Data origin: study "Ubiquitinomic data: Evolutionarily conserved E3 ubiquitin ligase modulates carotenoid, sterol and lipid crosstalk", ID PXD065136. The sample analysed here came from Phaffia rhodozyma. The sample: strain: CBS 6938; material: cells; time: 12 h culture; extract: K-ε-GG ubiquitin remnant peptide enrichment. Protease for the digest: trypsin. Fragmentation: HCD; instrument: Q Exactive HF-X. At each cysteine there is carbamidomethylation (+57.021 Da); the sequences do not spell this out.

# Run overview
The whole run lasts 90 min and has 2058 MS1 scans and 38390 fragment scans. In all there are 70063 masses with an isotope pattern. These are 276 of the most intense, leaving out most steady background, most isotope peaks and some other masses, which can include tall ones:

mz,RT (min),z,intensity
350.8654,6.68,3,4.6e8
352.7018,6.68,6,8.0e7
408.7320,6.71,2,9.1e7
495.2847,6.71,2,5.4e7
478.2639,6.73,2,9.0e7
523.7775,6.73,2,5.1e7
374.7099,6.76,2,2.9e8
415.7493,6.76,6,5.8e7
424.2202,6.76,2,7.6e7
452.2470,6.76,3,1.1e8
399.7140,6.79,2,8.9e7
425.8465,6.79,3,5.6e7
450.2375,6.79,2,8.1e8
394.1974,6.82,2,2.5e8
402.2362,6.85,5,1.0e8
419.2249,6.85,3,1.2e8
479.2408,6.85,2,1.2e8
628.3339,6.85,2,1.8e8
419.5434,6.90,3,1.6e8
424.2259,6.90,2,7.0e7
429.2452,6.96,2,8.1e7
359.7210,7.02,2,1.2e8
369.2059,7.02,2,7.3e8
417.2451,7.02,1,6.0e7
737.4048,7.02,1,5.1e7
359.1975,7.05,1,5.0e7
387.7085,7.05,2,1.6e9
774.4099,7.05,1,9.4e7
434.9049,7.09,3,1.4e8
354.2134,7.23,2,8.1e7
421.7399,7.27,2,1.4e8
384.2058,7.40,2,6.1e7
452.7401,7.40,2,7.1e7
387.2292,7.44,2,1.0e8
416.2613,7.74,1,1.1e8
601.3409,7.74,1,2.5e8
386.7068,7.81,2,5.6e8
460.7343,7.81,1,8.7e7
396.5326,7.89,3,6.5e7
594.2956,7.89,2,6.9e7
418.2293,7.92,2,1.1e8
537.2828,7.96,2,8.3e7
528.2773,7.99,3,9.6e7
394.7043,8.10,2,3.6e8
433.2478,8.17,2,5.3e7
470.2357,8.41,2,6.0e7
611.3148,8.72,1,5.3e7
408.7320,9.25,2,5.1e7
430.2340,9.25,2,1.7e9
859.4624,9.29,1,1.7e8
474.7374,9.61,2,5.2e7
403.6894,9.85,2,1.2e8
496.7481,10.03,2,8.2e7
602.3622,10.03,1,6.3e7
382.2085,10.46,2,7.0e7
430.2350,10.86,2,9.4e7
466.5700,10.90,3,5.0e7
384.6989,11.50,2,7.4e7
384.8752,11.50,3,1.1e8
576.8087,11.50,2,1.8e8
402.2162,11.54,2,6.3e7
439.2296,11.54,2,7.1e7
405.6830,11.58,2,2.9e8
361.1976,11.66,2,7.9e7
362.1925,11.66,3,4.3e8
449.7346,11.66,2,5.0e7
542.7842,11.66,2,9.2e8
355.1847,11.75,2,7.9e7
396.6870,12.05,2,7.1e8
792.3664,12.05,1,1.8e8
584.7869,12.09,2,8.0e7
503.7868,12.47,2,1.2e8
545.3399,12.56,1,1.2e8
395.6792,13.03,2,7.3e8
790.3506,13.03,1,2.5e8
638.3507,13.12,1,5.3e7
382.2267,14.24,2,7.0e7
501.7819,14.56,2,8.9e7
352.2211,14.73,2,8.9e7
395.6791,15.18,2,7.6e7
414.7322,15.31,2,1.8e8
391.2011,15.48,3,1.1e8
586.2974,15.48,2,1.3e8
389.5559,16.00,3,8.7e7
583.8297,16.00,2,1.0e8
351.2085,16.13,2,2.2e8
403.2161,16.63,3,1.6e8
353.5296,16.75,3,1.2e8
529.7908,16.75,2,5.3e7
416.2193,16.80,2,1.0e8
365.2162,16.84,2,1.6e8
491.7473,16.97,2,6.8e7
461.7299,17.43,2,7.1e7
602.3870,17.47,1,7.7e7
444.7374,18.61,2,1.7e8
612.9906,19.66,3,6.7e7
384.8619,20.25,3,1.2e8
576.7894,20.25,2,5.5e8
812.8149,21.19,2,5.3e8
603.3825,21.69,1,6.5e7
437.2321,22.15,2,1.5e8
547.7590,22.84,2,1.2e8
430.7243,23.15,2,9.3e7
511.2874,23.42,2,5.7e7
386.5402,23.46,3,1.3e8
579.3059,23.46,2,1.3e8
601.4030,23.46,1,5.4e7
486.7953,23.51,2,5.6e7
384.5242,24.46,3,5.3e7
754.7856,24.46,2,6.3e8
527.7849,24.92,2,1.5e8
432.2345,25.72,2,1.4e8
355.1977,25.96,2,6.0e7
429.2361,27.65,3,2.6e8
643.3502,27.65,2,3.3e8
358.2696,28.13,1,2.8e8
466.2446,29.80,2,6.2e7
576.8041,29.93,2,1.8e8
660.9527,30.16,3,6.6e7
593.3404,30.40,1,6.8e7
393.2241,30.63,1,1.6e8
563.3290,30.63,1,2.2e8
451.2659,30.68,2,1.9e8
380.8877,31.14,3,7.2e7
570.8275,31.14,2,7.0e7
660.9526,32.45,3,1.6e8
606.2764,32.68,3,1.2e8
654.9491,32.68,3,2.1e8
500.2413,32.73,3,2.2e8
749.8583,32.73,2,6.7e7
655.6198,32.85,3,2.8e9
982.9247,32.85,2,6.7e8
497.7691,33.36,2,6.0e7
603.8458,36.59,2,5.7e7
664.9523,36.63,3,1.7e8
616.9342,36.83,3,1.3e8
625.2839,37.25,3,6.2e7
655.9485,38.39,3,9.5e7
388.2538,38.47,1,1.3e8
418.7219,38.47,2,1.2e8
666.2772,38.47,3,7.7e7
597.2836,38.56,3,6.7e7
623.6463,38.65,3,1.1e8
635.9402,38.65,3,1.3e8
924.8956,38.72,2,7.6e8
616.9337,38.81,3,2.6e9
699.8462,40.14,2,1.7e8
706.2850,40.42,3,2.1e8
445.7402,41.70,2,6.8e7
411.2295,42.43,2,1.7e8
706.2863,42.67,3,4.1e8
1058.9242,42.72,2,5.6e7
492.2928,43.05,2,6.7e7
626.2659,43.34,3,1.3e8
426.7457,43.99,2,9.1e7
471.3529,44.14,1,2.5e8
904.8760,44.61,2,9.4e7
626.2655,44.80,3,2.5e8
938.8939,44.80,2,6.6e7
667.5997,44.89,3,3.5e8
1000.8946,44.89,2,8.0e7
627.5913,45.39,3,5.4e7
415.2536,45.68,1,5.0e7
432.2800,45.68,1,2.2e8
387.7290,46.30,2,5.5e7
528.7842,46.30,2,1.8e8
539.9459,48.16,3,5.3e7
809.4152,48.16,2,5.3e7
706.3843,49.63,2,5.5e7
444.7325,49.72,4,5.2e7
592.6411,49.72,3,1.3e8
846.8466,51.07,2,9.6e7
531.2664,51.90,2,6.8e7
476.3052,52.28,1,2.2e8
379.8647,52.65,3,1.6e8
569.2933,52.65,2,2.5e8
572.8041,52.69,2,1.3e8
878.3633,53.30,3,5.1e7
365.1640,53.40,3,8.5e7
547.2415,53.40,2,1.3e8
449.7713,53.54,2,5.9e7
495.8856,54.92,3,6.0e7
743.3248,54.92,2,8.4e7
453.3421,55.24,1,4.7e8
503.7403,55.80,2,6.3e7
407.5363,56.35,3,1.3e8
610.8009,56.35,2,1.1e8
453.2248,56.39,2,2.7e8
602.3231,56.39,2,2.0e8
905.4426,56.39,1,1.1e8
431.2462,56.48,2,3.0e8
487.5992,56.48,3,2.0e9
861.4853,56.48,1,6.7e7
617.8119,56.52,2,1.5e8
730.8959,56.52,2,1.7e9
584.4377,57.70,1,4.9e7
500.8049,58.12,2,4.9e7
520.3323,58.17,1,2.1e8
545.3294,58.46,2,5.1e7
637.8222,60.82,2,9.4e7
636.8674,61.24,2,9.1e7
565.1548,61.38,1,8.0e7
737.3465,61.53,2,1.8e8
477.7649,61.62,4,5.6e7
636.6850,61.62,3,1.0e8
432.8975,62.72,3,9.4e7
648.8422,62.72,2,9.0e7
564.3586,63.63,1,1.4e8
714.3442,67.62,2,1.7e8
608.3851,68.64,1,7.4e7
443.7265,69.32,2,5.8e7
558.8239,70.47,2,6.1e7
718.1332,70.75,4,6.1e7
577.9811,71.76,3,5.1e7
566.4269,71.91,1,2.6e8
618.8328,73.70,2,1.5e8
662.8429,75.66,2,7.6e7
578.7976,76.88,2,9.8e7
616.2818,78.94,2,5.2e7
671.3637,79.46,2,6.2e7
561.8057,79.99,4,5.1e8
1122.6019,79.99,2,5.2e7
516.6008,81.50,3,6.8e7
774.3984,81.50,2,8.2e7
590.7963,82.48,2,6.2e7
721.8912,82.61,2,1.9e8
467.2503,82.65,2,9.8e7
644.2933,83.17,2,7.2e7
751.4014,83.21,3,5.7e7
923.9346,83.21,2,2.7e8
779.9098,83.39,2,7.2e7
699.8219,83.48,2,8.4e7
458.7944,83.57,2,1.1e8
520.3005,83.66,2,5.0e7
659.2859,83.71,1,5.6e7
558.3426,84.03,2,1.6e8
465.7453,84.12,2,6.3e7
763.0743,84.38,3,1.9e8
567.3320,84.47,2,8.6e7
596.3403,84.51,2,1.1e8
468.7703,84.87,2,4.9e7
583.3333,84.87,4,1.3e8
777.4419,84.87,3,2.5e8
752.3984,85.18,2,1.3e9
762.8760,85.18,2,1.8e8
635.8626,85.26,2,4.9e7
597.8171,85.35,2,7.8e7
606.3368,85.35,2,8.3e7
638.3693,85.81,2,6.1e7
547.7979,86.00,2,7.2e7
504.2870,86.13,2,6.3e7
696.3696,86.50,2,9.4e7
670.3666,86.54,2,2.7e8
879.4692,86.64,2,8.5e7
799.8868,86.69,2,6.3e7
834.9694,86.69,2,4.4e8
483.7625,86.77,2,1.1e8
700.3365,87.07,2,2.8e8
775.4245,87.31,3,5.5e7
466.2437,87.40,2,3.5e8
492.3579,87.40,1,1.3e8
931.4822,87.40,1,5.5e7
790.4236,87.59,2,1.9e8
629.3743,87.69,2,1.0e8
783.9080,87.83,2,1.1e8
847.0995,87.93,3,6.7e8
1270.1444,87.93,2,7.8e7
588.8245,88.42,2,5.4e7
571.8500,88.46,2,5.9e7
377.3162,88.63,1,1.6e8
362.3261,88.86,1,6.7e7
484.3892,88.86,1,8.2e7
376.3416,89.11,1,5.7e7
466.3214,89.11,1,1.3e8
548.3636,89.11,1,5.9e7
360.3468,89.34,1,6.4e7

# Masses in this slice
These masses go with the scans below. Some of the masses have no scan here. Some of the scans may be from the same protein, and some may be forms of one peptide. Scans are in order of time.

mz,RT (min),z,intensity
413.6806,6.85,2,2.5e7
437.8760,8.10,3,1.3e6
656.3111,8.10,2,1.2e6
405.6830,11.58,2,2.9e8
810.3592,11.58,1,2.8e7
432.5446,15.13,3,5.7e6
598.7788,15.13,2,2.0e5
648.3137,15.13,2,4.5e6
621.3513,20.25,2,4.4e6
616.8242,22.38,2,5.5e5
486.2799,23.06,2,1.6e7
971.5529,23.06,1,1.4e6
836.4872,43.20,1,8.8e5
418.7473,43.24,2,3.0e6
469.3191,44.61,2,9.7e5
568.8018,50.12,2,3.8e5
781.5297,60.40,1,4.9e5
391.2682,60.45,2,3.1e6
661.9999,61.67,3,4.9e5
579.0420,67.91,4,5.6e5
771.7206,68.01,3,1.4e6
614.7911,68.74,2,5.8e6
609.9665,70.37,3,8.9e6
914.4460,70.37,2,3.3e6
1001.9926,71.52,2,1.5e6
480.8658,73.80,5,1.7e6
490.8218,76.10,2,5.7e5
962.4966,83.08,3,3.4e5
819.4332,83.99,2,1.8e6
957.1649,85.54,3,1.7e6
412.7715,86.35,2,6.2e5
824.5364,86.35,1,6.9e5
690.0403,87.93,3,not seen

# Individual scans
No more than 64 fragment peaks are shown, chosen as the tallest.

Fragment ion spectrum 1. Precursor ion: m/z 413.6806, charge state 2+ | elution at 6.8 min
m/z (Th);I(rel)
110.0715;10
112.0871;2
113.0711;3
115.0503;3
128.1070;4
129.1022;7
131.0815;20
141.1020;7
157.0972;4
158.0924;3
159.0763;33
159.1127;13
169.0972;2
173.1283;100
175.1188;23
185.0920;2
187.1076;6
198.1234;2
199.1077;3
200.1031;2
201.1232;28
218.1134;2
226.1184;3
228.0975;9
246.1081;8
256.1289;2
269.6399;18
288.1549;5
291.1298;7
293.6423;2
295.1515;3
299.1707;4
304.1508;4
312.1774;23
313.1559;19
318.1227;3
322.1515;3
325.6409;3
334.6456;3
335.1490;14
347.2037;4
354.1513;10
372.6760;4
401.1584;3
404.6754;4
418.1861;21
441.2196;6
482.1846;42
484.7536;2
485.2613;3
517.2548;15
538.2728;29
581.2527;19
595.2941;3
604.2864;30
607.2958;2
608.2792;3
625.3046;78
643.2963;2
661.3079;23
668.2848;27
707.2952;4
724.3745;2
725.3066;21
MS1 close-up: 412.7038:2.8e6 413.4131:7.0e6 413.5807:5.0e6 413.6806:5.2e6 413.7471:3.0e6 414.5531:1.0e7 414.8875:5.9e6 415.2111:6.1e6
Peptide matches:
1. TGSVM[Oxidation]CR, probability 0.99
Assignments: y1 +R 175.1188, y2 +C 335.1490, y3 +M[Oxidation] 482.1846, y4 +V 581.2527, y4(2+) 291.1298, y5 +S 668.2848, y5(2+) 334.6456, y6 +G 725.3066, b2 +TG 159.0763, b3 +S 246.1081, y1-NH3 158.0924, y2-NH3 318.1227, y3-CH4SO 418.1861, y4-CH4SO 517.2548, y5-CH4SO 604.2864, y5-H2O(2+) 325.6409, y6-CH4SO 661.3079, y6-H2O 707.2952, y6-H2O(2+) 354.1513, b3-H2O 228.0975, a2 131.0815, a3 218.1134, parent-H2O(2+) 404.6754, immonium R-NH3 112.0871

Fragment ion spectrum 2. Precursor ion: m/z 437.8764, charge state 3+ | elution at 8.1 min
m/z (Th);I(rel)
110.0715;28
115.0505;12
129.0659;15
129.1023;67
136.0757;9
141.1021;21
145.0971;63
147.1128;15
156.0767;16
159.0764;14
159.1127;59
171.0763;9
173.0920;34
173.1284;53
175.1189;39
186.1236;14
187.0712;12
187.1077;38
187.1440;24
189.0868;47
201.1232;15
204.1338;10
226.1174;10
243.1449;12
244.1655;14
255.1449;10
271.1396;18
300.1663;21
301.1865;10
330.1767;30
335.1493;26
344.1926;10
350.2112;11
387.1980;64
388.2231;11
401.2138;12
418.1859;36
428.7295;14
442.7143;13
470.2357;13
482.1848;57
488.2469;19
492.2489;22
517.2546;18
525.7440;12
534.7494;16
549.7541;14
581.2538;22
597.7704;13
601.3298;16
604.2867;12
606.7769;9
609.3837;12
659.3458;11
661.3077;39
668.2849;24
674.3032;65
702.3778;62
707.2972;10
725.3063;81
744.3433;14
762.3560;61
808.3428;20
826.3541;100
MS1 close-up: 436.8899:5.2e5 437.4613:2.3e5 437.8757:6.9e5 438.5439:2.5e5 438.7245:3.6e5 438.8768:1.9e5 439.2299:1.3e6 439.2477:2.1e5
Relative to scan 1, the neutral mass is about 485.26 Da heavier. Shared peaks include that scan's y1, y2, y3, y4, y5 and y6.
Peptide matches:
1. VSGK[GG]TGSVM[Oxidation]CR, probability 0.99
Assignments: y1 +R 175.1189, y2 +C 335.1493, y3 +M[Oxidation] 482.1848, y4 +V 581.2538, y5 +S 668.2849, y6 +G 725.3063, y7 +T 826.3541, y8(2+) +K[GG] 534.7494, y10(2+) +SG 606.7769, b2 +VS 187.1077, y3-CH4SO 418.1859, y4-CH4SO 517.2546, y5-CH4SO 604.2867, y6-CH4SO 661.3077, y6-H2O 707.2972, y7-CH4SO 762.3560, y7-H2O 808.3428, y8-H2O(2+) 525.7440, y10-H2O(2+) 597.7704, b3-H2O 226.1174, a2 159.1127, int SGK[GG] 387.1980, int GK[GG]T 401.2138, int SGK[GG]T 488.2469

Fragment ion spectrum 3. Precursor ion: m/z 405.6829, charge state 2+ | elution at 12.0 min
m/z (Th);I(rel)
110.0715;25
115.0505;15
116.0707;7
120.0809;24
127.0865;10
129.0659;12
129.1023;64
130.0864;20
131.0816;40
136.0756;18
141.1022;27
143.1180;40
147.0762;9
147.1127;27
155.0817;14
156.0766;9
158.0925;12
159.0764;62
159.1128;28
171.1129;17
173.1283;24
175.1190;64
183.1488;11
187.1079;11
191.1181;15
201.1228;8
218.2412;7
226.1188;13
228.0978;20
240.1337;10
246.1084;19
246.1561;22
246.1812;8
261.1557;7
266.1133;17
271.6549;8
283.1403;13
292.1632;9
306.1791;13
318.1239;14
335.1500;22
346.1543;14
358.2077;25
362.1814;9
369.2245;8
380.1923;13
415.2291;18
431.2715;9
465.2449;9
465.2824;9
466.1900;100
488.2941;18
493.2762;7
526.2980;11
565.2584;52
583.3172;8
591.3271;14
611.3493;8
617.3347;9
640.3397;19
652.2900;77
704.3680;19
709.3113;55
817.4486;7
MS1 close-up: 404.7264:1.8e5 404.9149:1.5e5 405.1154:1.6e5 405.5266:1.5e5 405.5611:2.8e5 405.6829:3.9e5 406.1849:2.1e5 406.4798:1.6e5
Against scan 1, the neutral mass is about 16.00 Da lighter. Recurring here: that scan's b2, b3, y1 and y2. Moved by the same mass: that scan's y3 to 466.1900, y4 to 565.2584, y5 to 652.2900, y6 to 709.3113.
Peptide matches:
1. TGSVMCR, probability 0.99
Assignments: y1 +R 175.1190, y2 +C 335.1500, y3 +M 466.1900, y4 +V 565.2584, y5 +S 652.2900, y6 +G 709.3113, b2 +TG 159.0764, b3 +S 246.1084, y1-NH3 158.0925, y2-NH3 318.1239, y6-H2O(2+) 346.1543, b3-H2O 228.0978, a2 131.0816, int SV-CO 159.1128, int SV 187.1079

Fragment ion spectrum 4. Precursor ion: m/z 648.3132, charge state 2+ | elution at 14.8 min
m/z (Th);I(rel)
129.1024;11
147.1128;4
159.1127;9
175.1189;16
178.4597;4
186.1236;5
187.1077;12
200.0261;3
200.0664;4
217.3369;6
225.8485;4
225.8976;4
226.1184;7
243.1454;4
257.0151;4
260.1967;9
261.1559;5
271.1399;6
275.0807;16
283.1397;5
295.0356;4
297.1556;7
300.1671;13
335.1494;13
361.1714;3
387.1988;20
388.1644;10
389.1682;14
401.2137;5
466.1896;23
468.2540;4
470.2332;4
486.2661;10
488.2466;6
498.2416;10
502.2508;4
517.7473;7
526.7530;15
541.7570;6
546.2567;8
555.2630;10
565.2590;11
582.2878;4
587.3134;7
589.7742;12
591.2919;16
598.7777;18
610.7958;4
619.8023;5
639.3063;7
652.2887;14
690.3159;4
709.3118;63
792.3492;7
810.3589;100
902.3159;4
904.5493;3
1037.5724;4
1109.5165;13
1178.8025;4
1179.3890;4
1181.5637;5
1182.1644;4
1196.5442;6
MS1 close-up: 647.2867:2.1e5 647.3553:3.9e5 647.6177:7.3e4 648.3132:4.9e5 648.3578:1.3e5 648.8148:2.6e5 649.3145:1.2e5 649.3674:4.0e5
Compared with scan 2, the neutral mass is about 16.00 Da lighter. Recurring here: scan 2's b2, y1 and y2. Shifted by that mass: that scan's y3 to 466.1896, y4 to 565.2590, y5 to 652.2887, y6 to 709.3118, y7 to 810.3589.
Peptide matches:
1. VSGK[GG]TGSVMCR, probability 0.99
Assignments: y1 +R 175.1189, y2 +C 335.1494, y3 +M 466.1896, y4 +V 565.2590, y5 +S 652.2887, y6 +G 709.3118, y7 +T 810.3589, y8(2+) +K[GG] 526.7530, y9 +G 1109.5165, y9(2+) 555.2630, y10 +S 1196.5442, y10(2+) 598.7777, b2 +VS 187.1077, b4 +GK[GG] 486.2661, b5 +T 587.3134, y7-H2O 792.3492, y8-H2O(2+) 517.7473, y9-H2O(2+) 546.2567, y10-H2O(2+) 589.7742, b3-H2O 226.1184, b4-H2O 468.2540, a2 159.1127, parent-H2O(2+) 639.3063, int GK[GG] 300.1671, int SGK[GG] 387.1988, int GK[GG]T 401.2137, int SGK[GG]T 488.2466

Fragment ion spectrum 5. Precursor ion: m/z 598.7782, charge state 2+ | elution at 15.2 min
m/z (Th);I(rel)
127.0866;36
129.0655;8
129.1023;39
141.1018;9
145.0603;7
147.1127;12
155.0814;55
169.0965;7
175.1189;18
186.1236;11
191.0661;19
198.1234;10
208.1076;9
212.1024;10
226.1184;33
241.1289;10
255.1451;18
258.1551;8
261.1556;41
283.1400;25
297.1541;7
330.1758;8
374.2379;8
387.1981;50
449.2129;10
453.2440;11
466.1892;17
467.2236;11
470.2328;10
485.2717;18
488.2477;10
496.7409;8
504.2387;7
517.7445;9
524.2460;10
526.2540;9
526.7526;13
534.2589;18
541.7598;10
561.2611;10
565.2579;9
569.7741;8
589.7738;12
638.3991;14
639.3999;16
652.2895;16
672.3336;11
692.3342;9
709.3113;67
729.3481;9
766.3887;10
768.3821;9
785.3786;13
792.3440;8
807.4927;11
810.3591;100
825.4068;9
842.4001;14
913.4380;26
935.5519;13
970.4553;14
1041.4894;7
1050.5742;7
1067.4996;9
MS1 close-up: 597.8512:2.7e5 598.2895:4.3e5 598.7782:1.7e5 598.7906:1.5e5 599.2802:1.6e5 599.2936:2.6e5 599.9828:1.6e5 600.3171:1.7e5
Compared with scan 4, the neutral mass is about 99.07 Da lighter. The two peak together, so the shorter may have broken off the longer in the ion source. Shared peaks include that scan's y1, y3, y4, y5, y6, y7 and y8(2+). Shifted by that mass: that scan's b4 to 387.1981 (b3 here), b5 to 488.2477 (b4 here).
Peptide matches:
1. SGK[GG]TGSVMCR, probability 0.99
Assignments: y1 +R 175.1189, y3 +MC 466.1892, y4 +V 565.2579, y5 +S 652.2895, y6 +G 709.3113, y7 +T 810.3591, y8(2+) +K[GG] 526.7526, b2 +SG 145.0603, b3 +K[GG] 387.1981, b4 +T 488.2477, y7-H2O 792.3440, y8-H2O(2+) 517.7445, b4-H2O 470.2328, parent-H2O(2+) 589.7738

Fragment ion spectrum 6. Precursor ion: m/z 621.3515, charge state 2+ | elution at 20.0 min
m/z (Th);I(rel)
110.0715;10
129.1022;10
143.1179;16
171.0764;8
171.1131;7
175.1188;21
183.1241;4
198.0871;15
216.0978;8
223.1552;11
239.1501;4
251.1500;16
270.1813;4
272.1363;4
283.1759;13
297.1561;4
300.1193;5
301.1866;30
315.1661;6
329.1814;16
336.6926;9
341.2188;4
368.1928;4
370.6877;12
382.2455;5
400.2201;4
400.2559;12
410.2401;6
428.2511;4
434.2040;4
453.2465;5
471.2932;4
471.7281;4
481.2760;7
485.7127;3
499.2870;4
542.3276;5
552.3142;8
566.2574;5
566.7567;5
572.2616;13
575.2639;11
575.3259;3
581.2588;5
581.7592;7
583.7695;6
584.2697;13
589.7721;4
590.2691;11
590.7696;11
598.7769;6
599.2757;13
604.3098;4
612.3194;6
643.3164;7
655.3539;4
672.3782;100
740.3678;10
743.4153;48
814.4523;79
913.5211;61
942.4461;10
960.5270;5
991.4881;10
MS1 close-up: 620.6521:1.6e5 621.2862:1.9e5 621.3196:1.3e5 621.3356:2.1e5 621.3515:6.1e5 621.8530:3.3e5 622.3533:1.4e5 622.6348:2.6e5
Peptide matches:
1. GTGIVAAPASK[GG]R, probability 0.99
Assignments: y1 +R 175.1188, y4 +ASK[GG] 575.3259, y5 +P 672.3782, y6 +A 743.4153, y7 +A 814.4523, y8 +V 913.5211, b3 +GTG 216.0978, b4 +I 329.1814, b5 +V 428.2511, b6 +A 499.2870, y5-NH3 655.3539, b3-H2O 198.0871, b5-H2O 410.2401, b6-H2O 481.2760, b7-H2O 552.3142, a4 301.1866, a5 400.2559, a6 471.2932, int GI-CO 143.1179, int GI 171.1131, int GIV 270.1813, int GIVA 341.2188

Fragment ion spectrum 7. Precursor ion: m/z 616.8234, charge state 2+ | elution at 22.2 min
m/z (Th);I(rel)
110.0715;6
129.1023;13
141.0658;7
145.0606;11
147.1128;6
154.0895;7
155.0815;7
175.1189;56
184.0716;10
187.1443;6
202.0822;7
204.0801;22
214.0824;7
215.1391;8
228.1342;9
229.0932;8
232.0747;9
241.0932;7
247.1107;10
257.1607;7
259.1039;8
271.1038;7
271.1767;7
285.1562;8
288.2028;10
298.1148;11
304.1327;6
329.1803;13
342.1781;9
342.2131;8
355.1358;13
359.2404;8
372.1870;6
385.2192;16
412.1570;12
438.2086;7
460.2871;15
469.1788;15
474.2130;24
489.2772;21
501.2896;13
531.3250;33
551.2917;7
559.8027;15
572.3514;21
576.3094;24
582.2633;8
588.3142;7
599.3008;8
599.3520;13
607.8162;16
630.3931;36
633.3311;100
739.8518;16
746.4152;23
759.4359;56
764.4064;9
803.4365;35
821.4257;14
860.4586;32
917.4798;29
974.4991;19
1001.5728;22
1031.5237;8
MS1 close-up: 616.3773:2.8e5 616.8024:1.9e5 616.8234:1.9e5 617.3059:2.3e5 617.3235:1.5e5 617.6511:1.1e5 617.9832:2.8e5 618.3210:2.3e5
Peptide matches:
1. CAK[GG]EVATAIR, probability 0.99
Assignments: y1 +R 175.1189, y2 +I 288.2028, y3 +A 359.2404, y4 +T 460.2871, y5 +A 531.3250, y6 +V 630.3931, y7 +E 759.4359, y8 +K[GG] 1001.5728, y8(2+) 501.2896, b2 +CA 232.0747, b3 +K[GG] 474.2130, y2-NH3 271.1767, y3-NH3 342.2131, y5-H2O(2+) 257.1607, a2 204.0801, parent-H2O(2+) 607.8162

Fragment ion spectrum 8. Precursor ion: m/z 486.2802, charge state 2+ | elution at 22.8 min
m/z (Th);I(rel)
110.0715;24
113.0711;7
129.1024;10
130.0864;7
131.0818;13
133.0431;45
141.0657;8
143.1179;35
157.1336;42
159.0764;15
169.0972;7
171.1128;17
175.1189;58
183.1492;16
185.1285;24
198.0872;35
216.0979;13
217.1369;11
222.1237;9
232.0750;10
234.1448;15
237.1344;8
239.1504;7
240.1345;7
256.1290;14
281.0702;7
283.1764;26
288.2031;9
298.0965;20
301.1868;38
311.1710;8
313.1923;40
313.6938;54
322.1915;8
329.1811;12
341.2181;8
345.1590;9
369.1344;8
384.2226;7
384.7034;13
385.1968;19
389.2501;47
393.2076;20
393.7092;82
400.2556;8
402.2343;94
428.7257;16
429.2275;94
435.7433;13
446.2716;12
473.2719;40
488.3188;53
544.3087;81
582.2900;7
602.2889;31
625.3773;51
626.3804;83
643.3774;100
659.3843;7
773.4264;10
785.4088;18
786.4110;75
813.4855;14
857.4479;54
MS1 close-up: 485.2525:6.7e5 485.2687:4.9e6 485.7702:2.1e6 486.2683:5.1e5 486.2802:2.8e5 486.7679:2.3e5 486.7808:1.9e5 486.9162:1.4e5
Against scan 6, this peptide measures about 270.14 Da lighter. Recurring here: scan 6's b3 and b4. Moved by the same mass: scan 6's y5 to 402.2343 (y4 here), y6 to 473.2719 (y5 here), y7 to 544.3087 (y6 here), y8 to 643.3774 (y7 here).
Peptide matches:
1. GTGIVAAPASK, probability 0.99
Assignments: y2 +SK 234.1448, y4 +PA 402.2343, y5 +A 473.2719, y6 +A 544.3087, y7 +V 643.3774, y7(2+) 322.1915, y9 +GI 813.4855, b2 +GT 159.0764, b3 +G 216.0979, b4 +I 329.1811, y1-H2O 129.1024, y1-NH3 130.0864, y4-H2O 384.2226, b2-H2O 141.0657, b3-H2O 198.0872, b4-H2O 311.1710, a2 131.0818, a4 301.1868, int AAP 240.1345, int PAS 256.1290, int GIVA 341.2181
Probably co-isolated: IACHVTIR (2+, m/z 485.27): y1 175.1189, b2 185.1285, y2 288.2031, b3 345.1590, y3 389.2501, y4 488.3188, y5 625.3773, y6 785.4088

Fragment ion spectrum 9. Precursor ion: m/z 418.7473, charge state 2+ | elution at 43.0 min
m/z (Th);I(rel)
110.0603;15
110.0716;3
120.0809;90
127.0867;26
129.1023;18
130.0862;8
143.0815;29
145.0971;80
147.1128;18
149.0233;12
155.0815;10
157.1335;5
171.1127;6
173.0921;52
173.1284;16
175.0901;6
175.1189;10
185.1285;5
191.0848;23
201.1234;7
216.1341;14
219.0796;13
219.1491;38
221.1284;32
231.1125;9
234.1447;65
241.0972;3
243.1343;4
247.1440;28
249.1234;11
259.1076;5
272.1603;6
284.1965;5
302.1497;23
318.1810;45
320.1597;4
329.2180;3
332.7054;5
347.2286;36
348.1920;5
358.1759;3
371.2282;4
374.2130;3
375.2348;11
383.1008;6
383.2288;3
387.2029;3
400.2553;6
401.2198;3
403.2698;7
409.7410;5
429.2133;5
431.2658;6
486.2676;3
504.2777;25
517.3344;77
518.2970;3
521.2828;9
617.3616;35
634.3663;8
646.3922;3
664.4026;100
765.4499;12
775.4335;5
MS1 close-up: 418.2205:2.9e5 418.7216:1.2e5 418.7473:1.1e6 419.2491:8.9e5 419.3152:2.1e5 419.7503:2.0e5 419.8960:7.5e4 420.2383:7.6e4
Peptide matches:
1. ATFVALSK, probability 0.99
Assignments: y1 +K 147.1128, y2 +S 234.1447, y3 +L 347.2286, y5 +VA 517.3344, y6 +F 664.4026, y6(2+) 332.7054, y7 +T 765.4499, y7(2+) 383.2288, b2 +AT 173.0921, b3 +F 320.1597, y1-H2O 129.1023, y1-NH3 130.0862, y2-H2O 216.1341, y3-H2O 329.2180, y4-H2O 400.2553, y4-NH3(2+) 201.1234, y6-H2O 646.3922, b2-H2O 155.0815, b3-H2O 302.1497, b4-H2O 401.2198, a2 145.0971, parent-H2O(2+) 409.7410, int AL-CO 157.1335, int VA 171.1127, int AL 185.1285, int FV-CO 219.1491, int TF-CO 221.1284, int TF-H2O 231.1125, int FV 247.1440, int TF 249.1234, int ALS 272.1603, int VAL 284.1965, int FVA 318.1810, int TFV 348.1920, int VALS 371.2282, int FVAL 431.2658, immonium F 120.0809

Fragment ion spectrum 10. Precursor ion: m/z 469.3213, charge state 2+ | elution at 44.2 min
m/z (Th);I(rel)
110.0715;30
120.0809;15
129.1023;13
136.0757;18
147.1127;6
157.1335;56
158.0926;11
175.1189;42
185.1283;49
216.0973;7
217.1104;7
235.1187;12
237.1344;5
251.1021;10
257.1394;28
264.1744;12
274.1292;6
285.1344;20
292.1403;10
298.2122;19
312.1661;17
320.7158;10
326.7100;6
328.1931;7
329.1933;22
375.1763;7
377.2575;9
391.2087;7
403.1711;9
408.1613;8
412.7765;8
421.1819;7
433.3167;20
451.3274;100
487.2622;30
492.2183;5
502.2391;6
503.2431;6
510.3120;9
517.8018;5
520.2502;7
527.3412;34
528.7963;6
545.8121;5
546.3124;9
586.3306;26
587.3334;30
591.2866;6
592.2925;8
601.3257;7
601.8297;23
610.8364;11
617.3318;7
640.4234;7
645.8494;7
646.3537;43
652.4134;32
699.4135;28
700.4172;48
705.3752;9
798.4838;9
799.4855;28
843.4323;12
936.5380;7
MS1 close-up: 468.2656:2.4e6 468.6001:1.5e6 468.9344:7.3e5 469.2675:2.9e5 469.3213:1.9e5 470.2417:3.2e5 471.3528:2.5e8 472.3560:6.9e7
Peptide matches:
1. LAIIPVRR, probability 0.95
Assignments: y1 +R 175.1189, y4 +PVR 527.3412, y4(2+) 264.1744, y5 +I 640.4234, y5(2+) 320.7158, y6(2+) +I 377.2575, y7(2+) +A 412.7765, b2 +LA 185.1283, b3 +I 298.2122, y1-NH3 158.0926, y4-NH3 510.3120, a2 157.1335

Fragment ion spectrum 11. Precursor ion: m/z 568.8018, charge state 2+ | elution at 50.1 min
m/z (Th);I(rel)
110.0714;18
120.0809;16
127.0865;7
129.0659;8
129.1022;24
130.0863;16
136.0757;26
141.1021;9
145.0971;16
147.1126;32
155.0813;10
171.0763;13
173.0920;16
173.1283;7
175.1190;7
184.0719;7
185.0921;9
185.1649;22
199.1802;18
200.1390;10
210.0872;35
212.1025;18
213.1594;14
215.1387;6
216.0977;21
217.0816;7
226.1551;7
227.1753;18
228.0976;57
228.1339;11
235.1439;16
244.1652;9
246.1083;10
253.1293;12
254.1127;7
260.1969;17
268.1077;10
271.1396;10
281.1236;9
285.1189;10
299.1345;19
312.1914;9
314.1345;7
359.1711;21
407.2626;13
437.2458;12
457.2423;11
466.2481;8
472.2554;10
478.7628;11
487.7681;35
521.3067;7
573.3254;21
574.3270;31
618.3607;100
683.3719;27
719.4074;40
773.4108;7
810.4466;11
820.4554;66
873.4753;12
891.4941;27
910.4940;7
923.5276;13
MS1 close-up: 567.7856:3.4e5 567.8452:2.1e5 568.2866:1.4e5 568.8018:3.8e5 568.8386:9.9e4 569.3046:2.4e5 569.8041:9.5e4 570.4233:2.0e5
Peptide matches:
1. GSTATTPNFLK, probability 0.99
Assignments: y1 +K 147.1126, y2 +L 260.1969, y3 +F 407.2626, y4 +N 521.3067, y5 +P 618.3607, y6 +T 719.4074, y7 +T 820.4554, y8 +A 891.4941, b3 +GST 246.1083, y1-H2O 129.1022, y1-NH3 130.0863, y8-H2O 873.4753, y8-H2O(2+) 437.2458, y9-H2O(2+) 487.7681, b3-H2O 228.0976, b4-H2O 299.1345, int TA-CO 145.0971, int TA-H2O 155.0813, int TA 173.0920, int PN 212.1025, int PNF 359.1711, int PNFL 472.2554, immonium F 120.0809

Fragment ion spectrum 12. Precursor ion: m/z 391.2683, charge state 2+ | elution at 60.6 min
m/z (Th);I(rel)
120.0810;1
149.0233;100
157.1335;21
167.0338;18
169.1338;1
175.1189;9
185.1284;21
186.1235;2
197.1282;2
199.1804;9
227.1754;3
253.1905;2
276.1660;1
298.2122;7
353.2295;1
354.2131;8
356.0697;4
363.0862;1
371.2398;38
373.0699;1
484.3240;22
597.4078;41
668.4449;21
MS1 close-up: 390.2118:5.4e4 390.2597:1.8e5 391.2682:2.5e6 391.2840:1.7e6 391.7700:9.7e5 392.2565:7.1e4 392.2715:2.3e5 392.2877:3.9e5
Compared with scan 10, this peptide measures about 156.11 Da lighter. Shared peaks include scan 10's b2, b3 and y1. Moved by the same mass: scan 10's y4 to 371.2398 (y3 here), y5 to 484.3240 (y4 here).
Peptide matches:
1. LAIIPVR, probability 0.99
Assignments: y1 +R 175.1189, y3 +PV 371.2398, y4 +I 484.3240, y5 +I 597.4078, y6 +A 668.4449, b2 +LA 185.1284, b3 +I 298.2122, y3-H2O 353.2295, y3-NH3 354.2131, a2 157.1335, int PV-CO 169.1338, int PV 197.1282, int II-CO 199.1804, int II 227.1754

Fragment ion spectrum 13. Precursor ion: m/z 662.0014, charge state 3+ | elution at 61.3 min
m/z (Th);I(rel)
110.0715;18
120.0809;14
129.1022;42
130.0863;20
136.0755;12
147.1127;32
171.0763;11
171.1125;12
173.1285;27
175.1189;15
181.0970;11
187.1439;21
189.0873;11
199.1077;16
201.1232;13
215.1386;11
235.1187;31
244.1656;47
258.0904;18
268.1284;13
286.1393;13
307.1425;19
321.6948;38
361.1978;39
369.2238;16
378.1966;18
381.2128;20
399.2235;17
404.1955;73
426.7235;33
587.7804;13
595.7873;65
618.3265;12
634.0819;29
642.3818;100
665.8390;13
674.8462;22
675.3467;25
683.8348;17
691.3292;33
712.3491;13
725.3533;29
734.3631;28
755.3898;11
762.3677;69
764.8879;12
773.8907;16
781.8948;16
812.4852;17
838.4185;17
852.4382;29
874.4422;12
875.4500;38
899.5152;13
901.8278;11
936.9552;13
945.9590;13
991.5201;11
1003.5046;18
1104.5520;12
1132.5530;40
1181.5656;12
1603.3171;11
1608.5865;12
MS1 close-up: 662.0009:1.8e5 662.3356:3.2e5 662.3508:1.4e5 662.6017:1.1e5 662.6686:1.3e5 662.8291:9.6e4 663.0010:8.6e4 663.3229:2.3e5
Peptide matches:
1. RGYWGAALQEPHTIPCK, probability 0.99
Assignments: y1 +K 147.1127, y2 +C 307.1425, y3 +P 404.1955, y5 +TI 618.3265, y6 +H 755.3898, y6(2+) 378.1966, y7 +P 852.4382, y7(2+) 426.7235, b6 691.3292, b7 +A 762.3677, b8 +L 875.4500, b9 +Q 1003.5046, b10 +E 1132.5530, b12(2+) +PH 683.8348, b13(2+) +T 734.3631, y1-H2O 129.1022, y1-NH3 130.0863, b13-H2O(2+) 725.3533, b14-H2O(2+) 781.8948, a10 1104.5520, immonium H 110.0715, immonium Y 136.0755

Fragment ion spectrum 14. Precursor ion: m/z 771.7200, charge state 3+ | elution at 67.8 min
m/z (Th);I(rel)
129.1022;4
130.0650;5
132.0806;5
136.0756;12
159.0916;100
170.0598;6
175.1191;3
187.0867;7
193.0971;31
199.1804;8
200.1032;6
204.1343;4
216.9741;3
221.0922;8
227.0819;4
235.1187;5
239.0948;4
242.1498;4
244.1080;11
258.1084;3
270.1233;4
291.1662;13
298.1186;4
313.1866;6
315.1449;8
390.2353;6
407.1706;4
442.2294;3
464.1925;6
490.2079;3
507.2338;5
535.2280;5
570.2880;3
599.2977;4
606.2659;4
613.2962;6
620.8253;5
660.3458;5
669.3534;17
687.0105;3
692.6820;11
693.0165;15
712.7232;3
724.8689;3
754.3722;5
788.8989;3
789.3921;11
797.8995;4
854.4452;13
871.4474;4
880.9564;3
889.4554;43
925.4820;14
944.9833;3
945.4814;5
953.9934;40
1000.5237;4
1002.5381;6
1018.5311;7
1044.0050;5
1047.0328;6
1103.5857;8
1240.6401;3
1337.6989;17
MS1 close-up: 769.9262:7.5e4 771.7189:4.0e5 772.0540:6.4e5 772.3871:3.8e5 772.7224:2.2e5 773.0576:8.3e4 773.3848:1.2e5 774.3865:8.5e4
Peptide matches:
1. GYWGAALQEPHTIPCK[GG]VSGK, probability 0.99
Assignments: y2 +GK 204.1343, y3 +S 291.1662, y4 +V 390.2353, y7 +PCK[GG] 889.4554, y8 +I 1002.5381, y9 +T 1103.5857, y10 +H 1240.6401, y10(2+) 620.8253, y11 +P 1337.6989, y11(2+) 669.3534, y13(2+) +QE 797.8995, y14(2+) +L 854.4452, y16(2+) +AA 925.4820, y17(2+) +G 953.9934, y18(2+) +W 1047.0328, b2 +GY 221.0922, b3 +W 407.1706, b4 +G 464.1925, b5 +A 535.2280, b6 +A 606.2659, y1-H2O 129.1022, y7-H2O 871.4474, y11-H2O(2+) 660.3458, y12-H2O(2+) 724.8689, y13-H2O(2+) 788.8989, y13-NH3(2+) 789.3921, y15-H2O(2+) 880.9564, y17-H2O(2+) 944.9833, y17-NH3(2+) 945.4814, a2 193.0971, a5 507.2338, int GAA 200.1032, int PH 235.1187, int LQ 242.1498, int WG 244.1080, int QE 258.1084, int ALQ 313.1866, int WGA 315.1449, int ALQE 442.2294, int PCK[GG]V 599.2977, immonium Y 136.0756, immonium W 159.0916

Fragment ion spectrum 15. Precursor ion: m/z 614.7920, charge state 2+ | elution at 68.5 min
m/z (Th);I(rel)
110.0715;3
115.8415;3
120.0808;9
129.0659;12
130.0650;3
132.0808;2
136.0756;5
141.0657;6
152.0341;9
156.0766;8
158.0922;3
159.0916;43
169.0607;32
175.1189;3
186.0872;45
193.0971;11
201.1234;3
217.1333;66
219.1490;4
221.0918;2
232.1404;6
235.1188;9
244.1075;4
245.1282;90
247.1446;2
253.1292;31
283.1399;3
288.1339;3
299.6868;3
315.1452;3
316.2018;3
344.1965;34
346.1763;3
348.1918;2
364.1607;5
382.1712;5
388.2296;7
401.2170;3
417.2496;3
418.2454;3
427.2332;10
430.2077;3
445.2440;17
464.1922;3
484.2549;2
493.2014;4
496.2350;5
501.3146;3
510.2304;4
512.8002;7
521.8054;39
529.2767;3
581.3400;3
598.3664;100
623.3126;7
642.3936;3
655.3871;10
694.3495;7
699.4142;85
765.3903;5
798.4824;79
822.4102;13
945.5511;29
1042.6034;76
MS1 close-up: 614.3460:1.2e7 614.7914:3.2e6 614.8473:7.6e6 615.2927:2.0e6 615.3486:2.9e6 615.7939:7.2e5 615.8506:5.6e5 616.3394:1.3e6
Compared with scan 14, the neutral mass is about 1084.57 Da lighter. Recurring here: that scan's b2 and b4. Shifted by that mass: scan 14's y10 to 156.0766 (y1 here), y11 to 253.1292 (y2 here).
Peptide matches:
1. GYWGAALQEPH, probability 0.99
Assignments: y1 +H 156.0766, y2 +P 253.1292, y3 +E 382.1712, y4 +Q 510.2304, y5 +L 623.3126, y6 +A 694.3495, y7 +A 765.3903, y8 +G 822.4102, b2 +GY 221.0918, b4 +WG 464.1922, y2-H2O 235.1188, y3-H2O 364.1607, y4-NH3 493.2014, y9-NH3(2+) 496.2350, a2 193.0971, immonium H 110.0715, immonium Y 136.0756, immonium W 159.0916

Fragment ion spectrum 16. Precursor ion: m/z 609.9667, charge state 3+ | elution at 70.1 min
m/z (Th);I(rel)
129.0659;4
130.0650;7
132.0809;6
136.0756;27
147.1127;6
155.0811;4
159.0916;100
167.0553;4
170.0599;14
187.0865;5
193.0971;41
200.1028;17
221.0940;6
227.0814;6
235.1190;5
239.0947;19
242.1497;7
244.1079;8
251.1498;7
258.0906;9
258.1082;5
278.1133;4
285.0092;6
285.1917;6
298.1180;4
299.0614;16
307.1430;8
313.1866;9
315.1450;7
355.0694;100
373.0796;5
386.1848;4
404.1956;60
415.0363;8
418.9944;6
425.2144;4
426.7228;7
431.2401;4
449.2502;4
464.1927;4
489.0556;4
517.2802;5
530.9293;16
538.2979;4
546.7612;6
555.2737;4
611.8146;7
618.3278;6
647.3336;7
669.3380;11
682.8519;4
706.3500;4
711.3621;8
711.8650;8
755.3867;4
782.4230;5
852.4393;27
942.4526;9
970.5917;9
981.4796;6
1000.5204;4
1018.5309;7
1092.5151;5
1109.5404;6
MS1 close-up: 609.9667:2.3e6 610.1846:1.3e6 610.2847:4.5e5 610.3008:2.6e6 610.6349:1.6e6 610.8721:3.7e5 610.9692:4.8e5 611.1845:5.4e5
Against scan 13, this peptide measures about 156.10 Da lighter. Shared peaks include that scan's y1, y2, y3, y5, y6, y7 and y7(2+).
Peptide matches:
1. GYWGAALQEPHTIPCK, probability 0.99
Assignments: y1 +K 147.1127, y2 +C 307.1430, y3 +P 404.1956, y4 +I 517.2802, y5 +T 618.3278, y6 +H 755.3867, y7 +P 852.4393, y7(2+) 426.7228, y8 +E 981.4796, y9 +Q 1109.5404, y9(2+) 555.2737, y10(2+) +L 611.8146, y11(2+) +A 647.3336, y12(2+) +A 682.8519, y13(2+) +G 711.3621, b2 +GY 221.0940, b4 +WG 464.1927, y3-H2O 386.1848, y9-NH3 1092.5151, y9-NH3(2+) 546.7612, a2 193.0971, int GA 129.0659, int GAA 200.1028, int PH 235.1190, int LQ 242.1497, int WG 244.1079, int PC 258.0906, int QE 258.1082, int ALQ 313.1866, int WGA 315.1450, int PHTI 449.2502, immonium Y 136.0756, immonium W 159.0916, y13(2+) 13C 711.8650
Probably co-isolated: YNCLMLSYR (2+, m/z 610.28): b2 278.1133, y3 425.2144, y4 538.2979, y5 669.3380, y6 782.4230, y7 942.4526

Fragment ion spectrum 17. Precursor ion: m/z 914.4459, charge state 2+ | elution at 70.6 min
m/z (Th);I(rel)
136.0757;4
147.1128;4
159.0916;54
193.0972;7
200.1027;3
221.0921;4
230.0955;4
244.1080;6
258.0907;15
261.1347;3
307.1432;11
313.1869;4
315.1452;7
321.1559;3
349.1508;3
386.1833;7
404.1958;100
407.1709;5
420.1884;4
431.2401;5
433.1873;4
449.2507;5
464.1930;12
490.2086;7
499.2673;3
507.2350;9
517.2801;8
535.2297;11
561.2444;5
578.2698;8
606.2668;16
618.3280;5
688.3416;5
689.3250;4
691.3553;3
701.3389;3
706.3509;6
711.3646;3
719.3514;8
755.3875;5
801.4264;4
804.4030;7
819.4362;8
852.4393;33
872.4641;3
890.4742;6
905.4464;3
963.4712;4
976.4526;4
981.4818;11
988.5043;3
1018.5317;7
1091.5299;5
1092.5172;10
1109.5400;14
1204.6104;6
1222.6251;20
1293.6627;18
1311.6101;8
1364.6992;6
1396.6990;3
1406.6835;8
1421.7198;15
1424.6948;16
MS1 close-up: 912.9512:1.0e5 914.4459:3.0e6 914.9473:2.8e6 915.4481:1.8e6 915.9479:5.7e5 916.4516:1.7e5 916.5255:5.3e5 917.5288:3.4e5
Same neutral mass as scan 16, in a different charge state. The peaks in common include that scan's y3, y4, y5, y6, y7, y8, y9 and y13(2+).
Peptide matches:
1. GYWGAALQEPHTIPCK, probability 0.99
Assignments: y1 +K 147.1128, y2 +C 307.1432, y3 +P 404.1958, y4 +I 517.2801, y5 +T 618.3280, y6 +H 755.3875, y7 +P 852.4393, y8 +E 981.4818, y9 +Q 1109.5400, y10 +L 1222.6251, y11 +A 1293.6627, y12 +A 1364.6992, y13 +G 1421.7198, y13(2+) 711.3646, y14(2+) +W 804.4030, b2 +GY 221.0921, b3 +W 407.1709, b4 +G 464.1930, b5 +A 535.2297, b6 +A 606.2668, b7 +L 719.3514, b9 +QE 976.4526, b12 +PHT 1311.6101, b13 +I 1424.6948, y3-H2O 386.1833, y4-H2O 499.2673, y8-H2O 963.4712, y9-H2O 1091.5299, y9-NH3 1092.5172, y10-H2O 1204.6104, b7-H2O 701.3389, b13-H2O 1406.6835, a2 193.0972, a5 507.2350, a6 578.2698, a7 691.3553, a13 1396.6990, parent-H2O(2+) 905.4464, int GAA 200.1027, int PC-CO 230.0955, int WG 244.1080, int PC 258.0907, int ALQ 313.1869, int WGA 315.1452, int PHTI 449.2507, immonium Y 136.0757, immonium W 159.0916

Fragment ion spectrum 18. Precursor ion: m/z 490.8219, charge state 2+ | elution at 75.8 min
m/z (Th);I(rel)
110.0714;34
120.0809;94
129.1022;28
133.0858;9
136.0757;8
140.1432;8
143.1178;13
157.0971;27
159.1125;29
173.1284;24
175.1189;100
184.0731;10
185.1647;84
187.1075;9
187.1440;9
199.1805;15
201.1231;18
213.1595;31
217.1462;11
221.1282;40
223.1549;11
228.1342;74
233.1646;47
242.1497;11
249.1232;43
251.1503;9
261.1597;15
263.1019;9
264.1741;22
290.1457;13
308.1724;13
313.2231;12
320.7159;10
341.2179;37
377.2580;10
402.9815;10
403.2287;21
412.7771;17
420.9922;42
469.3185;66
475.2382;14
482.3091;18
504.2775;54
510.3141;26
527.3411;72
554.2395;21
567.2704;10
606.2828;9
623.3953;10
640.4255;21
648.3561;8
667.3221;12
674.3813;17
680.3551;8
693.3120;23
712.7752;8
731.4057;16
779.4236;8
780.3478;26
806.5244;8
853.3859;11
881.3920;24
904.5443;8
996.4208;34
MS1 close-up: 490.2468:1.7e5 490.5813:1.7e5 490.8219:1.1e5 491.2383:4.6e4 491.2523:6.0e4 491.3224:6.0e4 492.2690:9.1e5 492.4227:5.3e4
Compared with scan 10, this peptide measures about 43.00 Da heavier. Shared peaks include that scan's y1, y4, y4(2+), y5, y5(2+), y6(2+) and y7(2+). Moved by the same mass: that scan's b2 to 228.1342, b3 to 341.2179.
Peptide matches:
1. [Carbamyl]-LAIIPVRR, probability 0.85
2. anything else, probability 0.15
Assignments: y1 +R 175.1189, y4 +PVR 527.3411, y4(2+) 264.1741, y5 +I 640.4255, y5(2+) 320.7159, y6(2+) +I 377.2580, y7(2+) +A 412.7771, b1 +[Carbamyl]-L 157.0971, b2 +A 228.1342, b3 +I 341.2179, b7 806.5244, y4-NH3 510.3141, y5-NH3 623.3953, a1 129.1022, a3 313.2231, parent-NH3(2+) 482.3091

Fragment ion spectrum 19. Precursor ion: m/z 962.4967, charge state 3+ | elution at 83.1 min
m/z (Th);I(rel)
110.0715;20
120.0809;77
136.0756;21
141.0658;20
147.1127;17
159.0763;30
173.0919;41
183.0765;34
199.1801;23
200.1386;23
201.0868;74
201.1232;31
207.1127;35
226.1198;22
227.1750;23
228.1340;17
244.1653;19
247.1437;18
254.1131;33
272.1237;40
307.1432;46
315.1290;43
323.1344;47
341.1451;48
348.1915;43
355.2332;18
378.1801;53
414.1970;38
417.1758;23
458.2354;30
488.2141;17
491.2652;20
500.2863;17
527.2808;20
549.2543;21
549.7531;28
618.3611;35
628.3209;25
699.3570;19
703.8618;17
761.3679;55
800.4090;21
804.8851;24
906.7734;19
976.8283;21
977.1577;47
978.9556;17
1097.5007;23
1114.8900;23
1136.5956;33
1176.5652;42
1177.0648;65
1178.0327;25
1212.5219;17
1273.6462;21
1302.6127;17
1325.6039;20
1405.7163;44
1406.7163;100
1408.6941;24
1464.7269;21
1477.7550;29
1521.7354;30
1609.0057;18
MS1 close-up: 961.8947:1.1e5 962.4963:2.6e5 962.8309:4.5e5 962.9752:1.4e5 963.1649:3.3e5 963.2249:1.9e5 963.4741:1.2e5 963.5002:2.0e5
Peptide matches:
1. LLQM[Oxidation]AGIADVYTQSK[GG]GSTATTPNFLK, probability 0.55
2. anything else, probability 0.45
Assignments: y1 +K 147.1127, y5 618.3611, y11 1136.5956, b2 +LL 227.1750, b3 +Q 355.2332, a2 199.1801, immonium F 120.0809, immonium Y 136.0756

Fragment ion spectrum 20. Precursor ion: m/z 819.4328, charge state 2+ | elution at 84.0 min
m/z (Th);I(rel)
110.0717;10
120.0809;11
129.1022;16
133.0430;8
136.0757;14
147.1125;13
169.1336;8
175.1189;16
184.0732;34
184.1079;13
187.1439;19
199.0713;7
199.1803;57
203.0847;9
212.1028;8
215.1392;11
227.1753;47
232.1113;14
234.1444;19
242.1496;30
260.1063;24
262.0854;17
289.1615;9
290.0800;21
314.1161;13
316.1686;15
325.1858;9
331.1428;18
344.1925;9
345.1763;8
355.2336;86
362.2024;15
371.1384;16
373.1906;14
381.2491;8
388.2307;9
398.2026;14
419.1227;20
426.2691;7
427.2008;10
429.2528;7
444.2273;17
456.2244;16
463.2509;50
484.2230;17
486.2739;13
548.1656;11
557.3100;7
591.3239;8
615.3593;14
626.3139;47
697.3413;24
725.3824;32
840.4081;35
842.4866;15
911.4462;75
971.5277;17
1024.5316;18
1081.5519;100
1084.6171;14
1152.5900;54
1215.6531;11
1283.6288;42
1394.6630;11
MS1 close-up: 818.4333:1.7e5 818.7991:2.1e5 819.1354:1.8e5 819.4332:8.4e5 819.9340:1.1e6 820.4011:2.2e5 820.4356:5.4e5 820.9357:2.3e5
Peptide matches:
1. LLQMAGIADVYTQSK, probability 0.99
Assignments: y1 +K 147.1125, y2 +S 234.1444, y3 +Q 362.2024, y4 +T 463.2509, y5 +Y 626.3139, y6 +V 725.3824, y7 +D 840.4081, y8 +A 911.4462, y8(2+) 456.2244, y9 +I 1024.5316, y10 +G 1081.5519, y11 +A 1152.5900, y12 +M 1283.6288, b2 +LL 227.1753, b3 +Q 355.2336, b4 +M 486.2739, b5 +A 557.3100, y1-H2O 129.1022, y3-H2O 344.1925, y3-NH3 345.1763, y13-NH3 1394.6630, y13-H2O(2+) 697.3413, a2 199.1803, int MA 203.0847, int QM-CO 232.1113, int LQ 242.1496, int QM 260.1063, int QMA 331.1428, int LQM 373.1906, int LQMA 444.2273, immonium Y 136.0757

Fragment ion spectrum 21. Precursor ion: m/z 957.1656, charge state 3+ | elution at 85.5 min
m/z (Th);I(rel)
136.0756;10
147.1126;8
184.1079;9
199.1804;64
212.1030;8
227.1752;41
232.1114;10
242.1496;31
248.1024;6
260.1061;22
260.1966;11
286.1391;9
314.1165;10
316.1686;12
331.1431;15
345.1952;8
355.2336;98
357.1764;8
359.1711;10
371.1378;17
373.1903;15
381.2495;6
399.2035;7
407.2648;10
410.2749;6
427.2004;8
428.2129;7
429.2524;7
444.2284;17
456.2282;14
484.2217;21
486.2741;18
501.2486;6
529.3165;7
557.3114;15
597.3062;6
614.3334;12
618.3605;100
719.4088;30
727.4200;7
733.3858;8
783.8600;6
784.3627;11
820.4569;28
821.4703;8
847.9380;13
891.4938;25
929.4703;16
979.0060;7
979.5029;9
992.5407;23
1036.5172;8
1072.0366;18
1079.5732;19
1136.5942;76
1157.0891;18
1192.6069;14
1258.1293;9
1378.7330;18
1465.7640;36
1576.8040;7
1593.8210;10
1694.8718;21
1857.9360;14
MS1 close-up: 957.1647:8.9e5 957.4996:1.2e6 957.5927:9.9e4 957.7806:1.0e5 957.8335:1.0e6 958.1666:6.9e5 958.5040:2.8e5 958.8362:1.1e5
Against scan 20, this peptide measures about 1231.62 Da heavier. The peaks in common include that scan's b2, b3, b4, b5 and y1. Moved by the same mass, divided by the ion's charge: scan 20's y2 to 1465.7640 (y13 here), y3 to 1593.8210 (y14 here), y4 to 1694.8718 (y15 here), y5 to 1857.9360 (y16 here), y8(2+) to 1072.0366 (y19(2+) here).
Peptide matches:
1. LLQMAGIADVYTQSK[GG]GSTATTPNFLK, probability 0.99
Assignments: y1 +K 147.1126, y2 +L 260.1966, y3 +F 407.2648, y5 +PN 618.3605, y6 +T 719.4088, y7 +T 820.4569, y8 +A 891.4938, y9 +T 992.5407, y10 +S 1079.5732, y11 +G 1136.5942, y12 +K[GG] 1378.7330, y13 +S 1465.7640, y13(2+) 733.3858, y14 +Q 1593.8210, y15 +T 1694.8718, y15(2+) 847.9380, y16 +Y 1857.9360, y16(2+) 929.4703, y17(2+) +V 979.0060, y18(2+) +D 1036.5172, y19(2+) +A 1072.0366, y21(2+) +GI 1157.0891, y22(2+) +A 1192.6069, y23(2+) +M 1258.1293, b2 +LL 227.1752, b3 +Q 355.2336, b4 +M 486.2741, b5 +A 557.3114, b6 +G 614.3334, b7 +I 727.4200, y14-NH3 1576.8040, b6-NH3 597.3062, a2 199.1804, a5 529.3165, int PN-CO 184.1079, int PN 212.1030, int QM-CO 232.1114, int LQ 242.1496, int QM 260.1061, int ADV 286.1391, int QMA 331.1431, int GIAD 357.1764, int PNF 359.1711, int LQM 373.1903, int LQMA 444.2284, immonium Y 136.0756, y17(2+) 13C 979.5029

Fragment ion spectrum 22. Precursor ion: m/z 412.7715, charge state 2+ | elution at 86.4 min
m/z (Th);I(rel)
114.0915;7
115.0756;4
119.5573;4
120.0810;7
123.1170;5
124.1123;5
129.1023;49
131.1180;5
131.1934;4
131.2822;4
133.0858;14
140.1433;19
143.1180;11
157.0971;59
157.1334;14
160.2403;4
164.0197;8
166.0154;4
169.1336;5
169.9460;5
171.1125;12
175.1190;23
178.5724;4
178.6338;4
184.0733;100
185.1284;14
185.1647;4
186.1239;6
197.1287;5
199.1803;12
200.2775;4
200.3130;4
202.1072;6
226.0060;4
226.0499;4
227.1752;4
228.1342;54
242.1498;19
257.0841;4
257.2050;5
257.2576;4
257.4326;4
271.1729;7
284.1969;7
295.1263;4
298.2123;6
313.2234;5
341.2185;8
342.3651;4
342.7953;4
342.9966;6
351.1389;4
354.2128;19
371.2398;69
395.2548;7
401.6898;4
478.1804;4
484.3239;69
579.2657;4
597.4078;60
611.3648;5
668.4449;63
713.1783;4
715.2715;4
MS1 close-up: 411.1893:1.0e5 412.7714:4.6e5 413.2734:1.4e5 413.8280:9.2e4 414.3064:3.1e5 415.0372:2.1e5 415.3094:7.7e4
Relative to scan 12, the neutral mass is about 43.01 Da heavier. Shared peaks include scan 12's y1, y3, y4, y5 and y6. Moved by the same mass: scan 12's b2 to 228.1342, b3 to 341.2185.
Peptide matches:
1. [Carbamyl]-LAIIPVR, probability 0.90
Assignments: y1 +R 175.1190, y3 +PV 371.2398, y4 +I 484.3239, y5 +I 597.4078, y6 +A 668.4449, b1 +[Carbamyl]-L 157.0971, b2 +A 228.1342, b3 +I 341.2185, y3-NH3 354.2128, a1 129.1023, a3 313.2234, int AI-CO 157.1334, int PV-CO 169.1336, int AI 185.1284, int PV 197.1287, int II-CO 199.1803, int II 227.1752, int AII 298.2123

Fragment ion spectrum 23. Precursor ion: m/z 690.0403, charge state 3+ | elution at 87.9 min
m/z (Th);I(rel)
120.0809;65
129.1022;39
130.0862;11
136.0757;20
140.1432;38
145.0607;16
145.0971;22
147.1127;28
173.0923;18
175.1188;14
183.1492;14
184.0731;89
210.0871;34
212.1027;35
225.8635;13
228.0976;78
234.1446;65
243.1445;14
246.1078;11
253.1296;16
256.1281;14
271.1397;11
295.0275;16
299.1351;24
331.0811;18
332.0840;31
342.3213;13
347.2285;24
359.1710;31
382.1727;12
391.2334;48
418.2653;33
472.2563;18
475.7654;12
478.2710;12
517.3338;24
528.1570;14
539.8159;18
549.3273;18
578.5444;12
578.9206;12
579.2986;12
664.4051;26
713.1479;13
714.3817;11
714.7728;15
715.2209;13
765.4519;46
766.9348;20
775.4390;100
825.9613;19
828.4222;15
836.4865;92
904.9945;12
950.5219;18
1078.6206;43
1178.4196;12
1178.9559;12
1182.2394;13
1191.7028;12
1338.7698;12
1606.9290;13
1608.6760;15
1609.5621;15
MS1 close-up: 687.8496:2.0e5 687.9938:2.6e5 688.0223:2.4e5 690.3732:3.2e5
Compared with scan 11, the neutral mass is about 931.51 Da heavier. Recurring here: scan 11's b3 and y1. Moved by the same mass: scan 11's y2 to 1191.7028 (y10 here), y3 to 1338.7698 (y11 here).
Peptide matches:
1. GSTATTPNFLK[GG]ATFVALSK, probability 0.99
Assignments: y1 +K 147.1127, y2 +S 234.1446, y3 +L 347.2285, y4 +A 418.2653, y5 +V 517.3338, y6 +F 664.4051, y7 +T 765.4519, y8 +A 836.4865, y9 +K[GG] 1078.6206, y9(2+) 539.8159, y10 +L 1191.7028, y11 +F 1338.7698, y13(2+) +PN 775.4390, y14(2+) +T 825.9613, b2 +GS 145.0607, b3 +T 246.1078, y1-H2O 129.1022, y1-NH3 130.0862, b3-H2O 228.0976, b4-H2O 299.1351, int TA-CO 145.0971, int TA 173.0923, int PN 212.1027, int PNF 359.1710, int PNFL 472.2563, immonium F 120.0809

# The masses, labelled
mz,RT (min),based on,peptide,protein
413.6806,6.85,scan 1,TGSVM[Oxidation]CR,rps2
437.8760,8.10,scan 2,VSGK[GG]TGSVM[Oxidation]CR,rps2
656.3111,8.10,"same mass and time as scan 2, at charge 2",VSGK[GG]TGSVM[Oxidation]CR,rps2
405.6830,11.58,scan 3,TGSVMCR,rps2
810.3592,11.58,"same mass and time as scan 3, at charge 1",TGSVMCR,rps2
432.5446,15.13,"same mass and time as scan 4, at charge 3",VSGK[GG]TGSVMCR,rps2
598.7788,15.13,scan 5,SGK[GG]TGSVMCR,rps2
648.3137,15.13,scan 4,VSGK[GG]TGSVMCR,rps2
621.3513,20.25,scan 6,GTGIVAAPASK[GG]R,rps2
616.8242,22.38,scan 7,CAK[GG]EVATAIR,rps2
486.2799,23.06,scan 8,GTGIVAAPASK,rps2
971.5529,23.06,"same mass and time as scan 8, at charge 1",GTGIVAAPASK,rps2
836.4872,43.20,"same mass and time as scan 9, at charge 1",ATFVALSK,rps2
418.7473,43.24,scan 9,ATFVALSK,rps2
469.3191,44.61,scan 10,LAIIPVRR,rps2
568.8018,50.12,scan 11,GSTATTPNFLK,rps2
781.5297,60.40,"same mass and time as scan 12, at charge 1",LAIIPVR,rps2
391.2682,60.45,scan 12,LAIIPVR,rps2
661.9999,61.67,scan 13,RGYWGAALQEPHTIPCK,rps2
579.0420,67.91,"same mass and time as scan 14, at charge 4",GYWGAALQEPHTIPCK[GG]VSGK,rps2
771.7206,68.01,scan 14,GYWGAALQEPHTIPCK[GG]VSGK,rps2
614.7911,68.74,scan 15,GYWGAALQEPH,rps2
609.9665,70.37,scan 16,GYWGAALQEPHTIPCK,rps2
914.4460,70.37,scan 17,GYWGAALQEPHTIPCK,rps2
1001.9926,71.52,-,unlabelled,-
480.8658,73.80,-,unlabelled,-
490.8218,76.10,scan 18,[Carbamyl]-LAIIPVRR,rps2
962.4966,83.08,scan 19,LLQM[Oxidation]AGIADVYTQSK[GG]GSTATTPNFLK (uncertain),"rps2, if the peptide is right"
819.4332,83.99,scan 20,LLQMAGIADVYTQSK,rps2
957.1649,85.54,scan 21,LLQMAGIADVYTQSK[GG]GSTATTPNFLK,rps2
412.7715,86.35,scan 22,[Carbamyl]-LAIIPVR,rps2
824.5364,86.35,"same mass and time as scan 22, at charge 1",[Carbamyl]-LAIIPVR,rps2
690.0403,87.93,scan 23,GSTATTPNFLK[GG]ATFVALSK,rps2

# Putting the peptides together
- Scans 1, 2, 3, 4, 5, 6, 7, 8, 9, 10, 11, 12, 13, 14, 15, 16, 17, 18, 20, 21, 22 and 23: 17 peptides of Small ribosomal subunit protein uS5 (rps2, Q9C1U8, Phaffia rhodozyma). These scans cover residues 124-133, 141-175 and 182-227 of its 262 residues. Scan 19 may belong here too.